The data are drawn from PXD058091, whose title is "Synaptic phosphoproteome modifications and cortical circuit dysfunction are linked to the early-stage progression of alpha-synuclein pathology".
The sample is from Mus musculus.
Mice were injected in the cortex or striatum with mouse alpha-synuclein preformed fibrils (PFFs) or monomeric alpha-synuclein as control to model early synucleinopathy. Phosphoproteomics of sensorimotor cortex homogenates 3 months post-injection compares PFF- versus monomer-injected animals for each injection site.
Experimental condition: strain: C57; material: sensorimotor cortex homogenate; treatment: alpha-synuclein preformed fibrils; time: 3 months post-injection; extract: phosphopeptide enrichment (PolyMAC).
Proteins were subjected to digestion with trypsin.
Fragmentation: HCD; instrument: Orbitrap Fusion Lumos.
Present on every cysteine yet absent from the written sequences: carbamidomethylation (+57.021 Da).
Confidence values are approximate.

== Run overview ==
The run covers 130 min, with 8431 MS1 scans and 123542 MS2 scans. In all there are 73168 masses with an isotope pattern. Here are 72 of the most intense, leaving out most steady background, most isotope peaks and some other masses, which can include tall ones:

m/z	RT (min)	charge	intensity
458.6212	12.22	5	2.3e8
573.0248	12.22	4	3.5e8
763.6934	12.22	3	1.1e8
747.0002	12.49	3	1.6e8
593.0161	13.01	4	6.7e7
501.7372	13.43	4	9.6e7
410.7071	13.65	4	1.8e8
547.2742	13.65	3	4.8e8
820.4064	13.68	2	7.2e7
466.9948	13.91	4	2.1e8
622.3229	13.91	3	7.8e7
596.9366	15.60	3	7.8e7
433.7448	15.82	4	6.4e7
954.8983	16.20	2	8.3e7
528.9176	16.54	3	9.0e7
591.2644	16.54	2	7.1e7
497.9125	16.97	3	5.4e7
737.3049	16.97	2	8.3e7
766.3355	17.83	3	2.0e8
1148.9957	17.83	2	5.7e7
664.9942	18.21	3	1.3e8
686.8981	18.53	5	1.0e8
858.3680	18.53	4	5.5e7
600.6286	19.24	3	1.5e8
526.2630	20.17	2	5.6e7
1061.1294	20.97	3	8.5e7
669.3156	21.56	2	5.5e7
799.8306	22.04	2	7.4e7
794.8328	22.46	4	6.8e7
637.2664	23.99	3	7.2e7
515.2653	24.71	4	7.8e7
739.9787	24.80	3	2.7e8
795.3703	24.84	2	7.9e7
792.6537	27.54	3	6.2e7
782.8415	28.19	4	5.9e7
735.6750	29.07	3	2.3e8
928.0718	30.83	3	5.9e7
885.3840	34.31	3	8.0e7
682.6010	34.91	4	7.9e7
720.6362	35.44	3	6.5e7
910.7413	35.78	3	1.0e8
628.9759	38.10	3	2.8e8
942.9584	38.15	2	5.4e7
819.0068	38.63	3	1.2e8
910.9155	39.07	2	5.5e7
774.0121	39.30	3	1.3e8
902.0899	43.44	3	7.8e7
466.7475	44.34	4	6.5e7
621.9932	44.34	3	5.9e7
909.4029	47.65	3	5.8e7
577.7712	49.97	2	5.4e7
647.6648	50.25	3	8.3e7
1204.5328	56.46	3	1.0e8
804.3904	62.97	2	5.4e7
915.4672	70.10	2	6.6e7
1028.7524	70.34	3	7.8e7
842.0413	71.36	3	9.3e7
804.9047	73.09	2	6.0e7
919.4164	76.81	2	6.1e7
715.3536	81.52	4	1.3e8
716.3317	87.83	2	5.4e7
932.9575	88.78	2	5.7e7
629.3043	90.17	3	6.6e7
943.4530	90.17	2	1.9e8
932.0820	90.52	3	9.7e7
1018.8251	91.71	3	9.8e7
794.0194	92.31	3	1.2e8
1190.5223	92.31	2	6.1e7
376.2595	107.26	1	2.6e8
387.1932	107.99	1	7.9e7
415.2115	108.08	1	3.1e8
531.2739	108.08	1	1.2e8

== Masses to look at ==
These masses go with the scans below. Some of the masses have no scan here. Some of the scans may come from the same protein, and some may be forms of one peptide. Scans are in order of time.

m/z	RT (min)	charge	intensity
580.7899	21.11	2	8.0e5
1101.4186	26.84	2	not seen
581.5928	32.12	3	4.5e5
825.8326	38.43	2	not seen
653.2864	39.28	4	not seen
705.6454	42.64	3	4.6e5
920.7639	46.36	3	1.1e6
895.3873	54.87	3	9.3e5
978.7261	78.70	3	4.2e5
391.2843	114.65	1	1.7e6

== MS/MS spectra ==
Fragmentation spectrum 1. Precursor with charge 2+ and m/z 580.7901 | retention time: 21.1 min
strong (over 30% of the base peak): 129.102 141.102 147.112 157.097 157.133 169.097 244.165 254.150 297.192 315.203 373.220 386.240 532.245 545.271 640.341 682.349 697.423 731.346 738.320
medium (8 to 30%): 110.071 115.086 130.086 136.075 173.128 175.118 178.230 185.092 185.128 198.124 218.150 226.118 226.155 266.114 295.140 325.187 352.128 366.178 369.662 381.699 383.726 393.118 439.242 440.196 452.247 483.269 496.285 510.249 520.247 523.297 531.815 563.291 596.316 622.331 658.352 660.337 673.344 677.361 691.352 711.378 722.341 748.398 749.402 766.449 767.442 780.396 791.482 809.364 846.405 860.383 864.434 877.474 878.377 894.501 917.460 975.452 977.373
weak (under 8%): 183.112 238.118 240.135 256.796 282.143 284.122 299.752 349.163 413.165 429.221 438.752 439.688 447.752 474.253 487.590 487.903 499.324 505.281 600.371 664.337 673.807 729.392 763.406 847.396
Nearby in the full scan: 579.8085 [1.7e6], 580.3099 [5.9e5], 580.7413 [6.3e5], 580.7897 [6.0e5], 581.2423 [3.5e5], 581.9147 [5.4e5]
Top candidate: APQS(+79.97)PTLAPAK, high, 99%
Assignments: 147.112 -> y1 +K, 218.150 -> y2 +A, 315.203 -> y3 +P, 386.240 -> y4 +A, 499.324 -> y5 +L, 600.371 -> y6 +T, 697.423 -> y7 +P, 545.271 -> y10++ +PQS(+79.97), 169.097 -> b2 +AP, 129.102 -> y1-H2O, 130.086 -> y1-NH3, 297.192 -> y3-H2O, 766.449 -> y8-H3PO4, 846.405 -> y8-H2O, 847.396 -> y8-NH3, 383.726 -> y8-H3PO4++, 894.501 -> y9-H3PO4, 975.452 -> y9-NH3, 447.752 -> y9-H3PO4++, 496.285 -> y10-H3PO4++, 366.178 -> b4-H3PO4, 677.361 -> b7-H3PO4, 748.398 -> b8-H3PO4, 141.102 -> a2, 240.135 -> int(APA), 393.118 -> int(PQS(+79.97))

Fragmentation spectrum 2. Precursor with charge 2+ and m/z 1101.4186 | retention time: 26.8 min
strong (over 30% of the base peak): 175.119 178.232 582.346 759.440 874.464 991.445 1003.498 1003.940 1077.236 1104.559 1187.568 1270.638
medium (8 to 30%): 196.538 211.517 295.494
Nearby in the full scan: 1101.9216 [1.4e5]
Top candidate: GS(+79.97)TES(+79.97)CNTTTEDEDLKVR, very low, 30% / GST(+79.97)ES(+79.97)CNTTTEDEDLKVR, very low, 15% / GS(+79.97)T(+79.97)ESCNTTTEDEDLKVR, very low, 15% / GSTES(+79.97)CNTT(+79.97)TEDEDLKVR, very low, 5%
Assignments, taking the likeliest candidate: 175.119 -> y1 +R, 759.440 -> y6, 874.464 -> y7 +D, 1003.498 -> y8 +E, 1104.559 -> y9 +T, 1187.568 -> y10-H2O

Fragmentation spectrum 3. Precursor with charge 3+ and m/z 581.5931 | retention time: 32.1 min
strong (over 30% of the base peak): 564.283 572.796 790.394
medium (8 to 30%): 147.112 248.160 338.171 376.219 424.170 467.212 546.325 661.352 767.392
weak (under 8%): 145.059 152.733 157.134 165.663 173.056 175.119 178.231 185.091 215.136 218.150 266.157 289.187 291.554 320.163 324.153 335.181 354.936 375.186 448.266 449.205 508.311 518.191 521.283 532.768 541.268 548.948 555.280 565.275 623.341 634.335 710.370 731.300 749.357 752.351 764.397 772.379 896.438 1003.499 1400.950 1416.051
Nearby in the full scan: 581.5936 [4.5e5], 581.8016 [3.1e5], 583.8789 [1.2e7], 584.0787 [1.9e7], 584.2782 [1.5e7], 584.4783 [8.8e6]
Top candidate: KHS(+79.97)LEGDEGSDFITK, high, 99%
Assignments: 147.112 -> y1 +K, 248.160 -> y2 +T, 508.311 -> y4 +FI, 623.341 -> y5 +D, 710.370 -> y6 +S, 767.392 -> y7 +G, 896.438 -> y8 +E, 266.157 -> b2 +KH, 424.170 -> b7++, 335.181 -> b3-H3PO4, 448.266 -> b4-H3PO4, 634.335 -> b6-H3PO4, 749.357 -> b7-H3PO4, 375.186 -> b7-H3PO4++

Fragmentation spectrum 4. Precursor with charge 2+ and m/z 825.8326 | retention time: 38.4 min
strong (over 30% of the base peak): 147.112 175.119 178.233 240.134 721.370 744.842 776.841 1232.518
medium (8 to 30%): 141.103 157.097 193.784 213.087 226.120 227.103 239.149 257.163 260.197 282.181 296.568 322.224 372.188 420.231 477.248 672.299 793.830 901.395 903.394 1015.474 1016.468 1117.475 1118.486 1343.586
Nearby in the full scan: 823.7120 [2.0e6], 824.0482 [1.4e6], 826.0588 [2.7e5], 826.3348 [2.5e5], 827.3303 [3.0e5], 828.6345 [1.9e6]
Top candidate: KQDS(+79.97)DEM(+15.99)PFGCIK, high, 99%
Assignments: 147.112 -> y1 +K, 260.197 -> y2 +I, 420.231 -> y3 +C, 477.248 -> y4 +G, 721.370 -> y6 +PF, 257.163 -> b2 +KQ, 372.188 -> b3 +D, 239.149 -> b2-H2O, 240.134 -> b2-NH3, 776.841 -> p-H3PO4++, 793.830 -> p-CH4SO++

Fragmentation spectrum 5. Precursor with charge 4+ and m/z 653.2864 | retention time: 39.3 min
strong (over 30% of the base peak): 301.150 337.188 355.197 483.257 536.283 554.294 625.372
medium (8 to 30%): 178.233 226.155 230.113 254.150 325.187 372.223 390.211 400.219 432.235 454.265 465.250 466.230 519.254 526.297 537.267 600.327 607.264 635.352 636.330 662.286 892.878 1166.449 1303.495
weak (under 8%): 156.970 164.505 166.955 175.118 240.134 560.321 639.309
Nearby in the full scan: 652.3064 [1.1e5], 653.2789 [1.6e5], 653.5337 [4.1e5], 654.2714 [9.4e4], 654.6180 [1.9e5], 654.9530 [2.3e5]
Top candidate: QRFPAQGS(+79.97)IEIHEDGEEGCSQR, fairly high, 90%
Assignments: 175.118 -> y1 +R, 390.211 -> y3 +SQ, 607.264 -> y5 +GC, 1166.449 -> y10, 1303.495 -> y11 +H, 432.235 -> b3 +QRF, 600.327 -> b5 +PA, 892.878 -> y16-H3PO4++

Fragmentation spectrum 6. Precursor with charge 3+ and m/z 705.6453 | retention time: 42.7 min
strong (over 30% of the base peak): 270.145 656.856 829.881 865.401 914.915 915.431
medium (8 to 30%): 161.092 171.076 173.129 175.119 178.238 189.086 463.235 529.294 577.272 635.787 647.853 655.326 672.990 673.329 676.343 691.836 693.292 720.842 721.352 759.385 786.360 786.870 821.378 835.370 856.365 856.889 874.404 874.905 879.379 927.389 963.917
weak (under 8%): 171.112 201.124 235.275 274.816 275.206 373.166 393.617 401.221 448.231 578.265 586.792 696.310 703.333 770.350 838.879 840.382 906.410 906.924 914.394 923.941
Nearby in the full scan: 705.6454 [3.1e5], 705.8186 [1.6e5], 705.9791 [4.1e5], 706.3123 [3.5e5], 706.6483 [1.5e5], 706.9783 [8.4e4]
Top candidate: STVASMMHRQET(+79.97)VECLR, high, 99%
Assignments: 175.119 -> y1 +R, 448.231 -> y3 +CL, 676.343 -> y5 +VE, 635.787 -> y9++, 835.370 -> y12++ +MMH, 914.394 -> y14++ +AS, 963.917 -> y15++ +V, 189.086 -> b2 +ST, 577.272 -> b6, 759.385 -> y6-H3PO4, 586.792 -> y9-H3PO4++, 655.326 -> y10-H3PO4++, 786.360 -> y12-H3PO4++, 829.881 -> y13-H3PO4++, 865.401 -> y14-H3PO4++, 171.076 -> b2-H2O, 270.145 -> b3-H2O, 720.842 -> b13-H3PO4++, 161.092 -> a2, 672.990 -> p-H3PO4+++, 171.112 -> int(VA), 173.129 -> int(TV-CO), 201.124 -> int(TV), 673.329 -> p-H3PO4+++ M+1

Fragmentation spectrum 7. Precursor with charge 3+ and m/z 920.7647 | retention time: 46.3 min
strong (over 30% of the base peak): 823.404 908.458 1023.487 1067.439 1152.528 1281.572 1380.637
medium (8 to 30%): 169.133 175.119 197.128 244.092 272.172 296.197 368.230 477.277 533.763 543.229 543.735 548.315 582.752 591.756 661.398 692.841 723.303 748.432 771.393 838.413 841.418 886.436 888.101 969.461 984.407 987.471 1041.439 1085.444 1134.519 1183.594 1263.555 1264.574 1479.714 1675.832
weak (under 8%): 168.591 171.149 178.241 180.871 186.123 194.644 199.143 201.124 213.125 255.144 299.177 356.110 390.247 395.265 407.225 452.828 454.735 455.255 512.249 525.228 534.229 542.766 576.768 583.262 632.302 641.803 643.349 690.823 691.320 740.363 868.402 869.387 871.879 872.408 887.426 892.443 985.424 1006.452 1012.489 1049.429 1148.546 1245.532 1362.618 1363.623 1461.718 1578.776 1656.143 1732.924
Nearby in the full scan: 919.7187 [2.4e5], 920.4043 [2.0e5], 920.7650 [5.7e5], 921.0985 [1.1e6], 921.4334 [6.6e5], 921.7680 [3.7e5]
Top candidate: KGS(+79.97)ISSTQDTPVVVEEDCSLASSKR, low, 40% / KGSIS(+79.97)STQDTPVVVEEDCSLASSKR, very low, 35% / KGSISS(+79.97)TQDTPVVVEEDCSLASSKR, very low, 15% / KGSISST(+79.97)QDTPVVVEEDCSLASSKR, very low, 5%
Assignments, taking the likeliest candidate: 175.119 -> y1 +R, 390.247 -> y3 +SK, 477.277 -> y4 +S, 548.315 -> y5 +A, 661.398 -> y6 +L, 748.432 -> y7 +S, 908.458 -> y8 +C, 454.735 -> y8++, 1023.487 -> y9 +D, 512.249 -> y9++, 1152.528 -> y10 +E, 576.768 -> y10++, 1578.776 -> y14, 1675.832 -> y15 +P, 838.413 -> y15++, 186.123 -> b2 +KG, 869.387 -> b8, 984.407 -> b9 +D, 1085.444 -> b10 +T, 543.229 -> b10++, 591.756 -> b11++ +P, 1281.572 -> b12 +V, 1380.637 -> b13 +V, 690.823 -> b13++, 1479.714 -> b14 +V, 740.363 -> b14++, 1006.452 -> y9-NH3, 1134.519 -> y10-H2O, 255.144 -> b3-H3PO4, 368.230 -> b4-H3PO4, 455.255 -> b5-H3PO4, 643.349 -> b7-H3PO4, 723.303 -> b7-H2O, 771.393 -> b8-H3PO4, 886.436 -> b9-H3PO4, 987.471 -> b10-H3PO4, 1067.439 -> b10-H2O, 534.229 -> b10-H2O++, 542.766 -> b11-H3PO4++, 582.752 -> b11-H2O++, 1183.594 -> b12-H3PO4, 1263.555 -> b12-H2O, 1362.618 -> b13-H2O, 1363.623 -> b13-NH3, 1041.439 -> b19-H2O++, 888.101 -> p-H3PO4+++, 169.133 -> int(PV-CO), 171.149 -> int(VV-CO), 197.128 -> int(PV), 199.143 -> int(VV), 201.124 -> int(IS), 244.092 -> int(QD), 296.197 -> int(PVV), 395.265 -> int(PVVV), 543.735 -> b10++ M+1, 691.320 -> b13++ M+1

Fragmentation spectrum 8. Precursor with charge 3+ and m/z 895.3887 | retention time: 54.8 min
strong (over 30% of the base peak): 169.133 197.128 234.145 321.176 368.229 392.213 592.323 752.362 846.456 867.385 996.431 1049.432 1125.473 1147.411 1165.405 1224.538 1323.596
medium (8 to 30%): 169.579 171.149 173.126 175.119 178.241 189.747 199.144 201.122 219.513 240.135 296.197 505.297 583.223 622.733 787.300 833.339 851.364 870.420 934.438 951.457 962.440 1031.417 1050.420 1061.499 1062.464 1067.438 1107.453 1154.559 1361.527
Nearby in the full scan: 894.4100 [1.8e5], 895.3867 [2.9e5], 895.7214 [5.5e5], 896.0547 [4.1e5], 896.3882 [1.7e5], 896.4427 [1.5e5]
Top candidate: KGS(+79.97)ISS(+79.97)TQDTPVVVEEDCSLASSK, very low, 30% / KGS(+79.97)IS(+79.97)STQDTPVVVEEDCSLASSK, very low, 30% / KGS(+79.97)ISST(+79.97)QDTPVVVEEDCSLASSK, very low, 15% / KGSIS(+79.97)S(+79.97)TQDTPVVVEEDCSLASSK, very low, 10%
Assignments, taking the likeliest candidate: 234.145 -> y2 +SK, 321.176 -> y3 +S, 392.213 -> y4 +A, 505.297 -> y5 +L, 592.323 -> y6 +S, 752.362 -> y7 +C, 867.385 -> y8 +D, 996.431 -> y9 +E, 1125.473 -> y10 +E, 1224.538 -> y11 +V, 1323.596 -> y12 +V, 1165.405 -> b10, 1361.527 -> b12 +PV, 1107.453 -> y10-H2O, 368.229 -> b4-H3PO4, 851.364 -> b8-H3PO4, 1067.438 -> b10-H3PO4, 1147.411 -> b10-H2O, 622.733 -> b11-H2O++, 169.133 -> int(PV-CO), 171.149 -> int(VV-CO), 197.128 -> int(PV), 199.144 -> int(VV), 201.122 -> int(IS), 296.197 -> int(PVV)

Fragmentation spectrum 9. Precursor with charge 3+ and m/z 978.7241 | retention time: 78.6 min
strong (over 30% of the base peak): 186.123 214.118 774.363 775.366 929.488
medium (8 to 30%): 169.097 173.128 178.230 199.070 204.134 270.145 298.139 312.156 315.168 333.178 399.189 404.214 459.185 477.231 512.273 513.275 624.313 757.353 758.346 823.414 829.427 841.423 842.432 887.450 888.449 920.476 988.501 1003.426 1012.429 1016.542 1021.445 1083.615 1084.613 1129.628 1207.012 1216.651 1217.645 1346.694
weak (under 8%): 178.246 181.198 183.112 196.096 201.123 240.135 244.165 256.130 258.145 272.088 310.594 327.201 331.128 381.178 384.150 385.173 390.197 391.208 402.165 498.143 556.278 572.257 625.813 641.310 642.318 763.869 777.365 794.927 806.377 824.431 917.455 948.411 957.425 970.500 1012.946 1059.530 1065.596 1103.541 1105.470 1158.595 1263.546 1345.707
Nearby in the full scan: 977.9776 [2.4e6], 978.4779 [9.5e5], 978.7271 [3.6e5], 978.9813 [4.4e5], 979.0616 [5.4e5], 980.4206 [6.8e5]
Top candidate: NVLS(+79.97)DSVES(+79.97)SDDEFFDAREEVAEGK, very low, 25% / NVLSDS(+79.97)VES(+79.97)SDDEFFDAREEVAEGK, very low, 20% / NVLS(+79.97)DSVESS(+79.97)DDEFFDAREEVAEGK, very low, 20% / NVLSDS(+79.97)VESS(+79.97)DDEFFDAREEVAEGK, very low, 15%
Assignments, taking the likeliest candidate: 204.134 -> y2 +GK, 333.178 -> y3 +E, 404.214 -> y4 +A, 917.455 -> y8, 988.501 -> y9 +A, 1103.541 -> y10 +D, 625.813 -> y11++ +F, 763.869 -> y13++ +EF, 214.118 -> b2 +NV, 327.201 -> b3 +L, 315.168 -> y3-H2O, 970.500 -> y9-H2O, 1021.445 -> y18-H3PO4++, 186.123 -> a2

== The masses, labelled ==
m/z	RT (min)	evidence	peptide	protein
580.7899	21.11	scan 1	APQS(+79.97)PTLAPAK	Cxadr
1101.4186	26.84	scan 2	GS(+79.97)TES(+79.97)CNTTTEDEDLKVR (only a guess)	Camk2g, if the peptide is right
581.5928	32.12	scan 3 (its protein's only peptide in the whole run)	KHS(+79.97)LEGDEGSDFITK	Txlng (rests on one peptide)
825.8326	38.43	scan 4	KQDS(+79.97)DEM(+15.99)PFGCIK	Ttc3
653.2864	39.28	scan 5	QRFPAQGS(+79.97)IEIHEDGEEGCSQR	Pitpnm3
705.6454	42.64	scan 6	STVASMMHRQET(+79.97)VECLR	Camk2g
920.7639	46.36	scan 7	KGS(+79.97)ISSTQDTPVVVEEDCSLASSKR (site uncertain)	Pitpnm3
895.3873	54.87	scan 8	KGS(+79.97)ISS(+79.97)TQDTPVVVEEDCSLASSK (site uncertain)	Pitpnm3
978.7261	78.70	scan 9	NVLS(+79.97)DSVES(+79.97)SDDEFFDAREEVAEGK (only a guess)	Pitpnm3, if the peptide is right
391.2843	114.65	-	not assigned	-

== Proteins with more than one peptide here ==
- Scans 5, 7 and 8: 3 peptides of Membrane-associated phosphatidylinositol transfer protein 3 (Pitpnm3, Q3UHE1). These scans cover residues 102-123 and 293-317 of its 974 residues. Scan 9 may belong here too.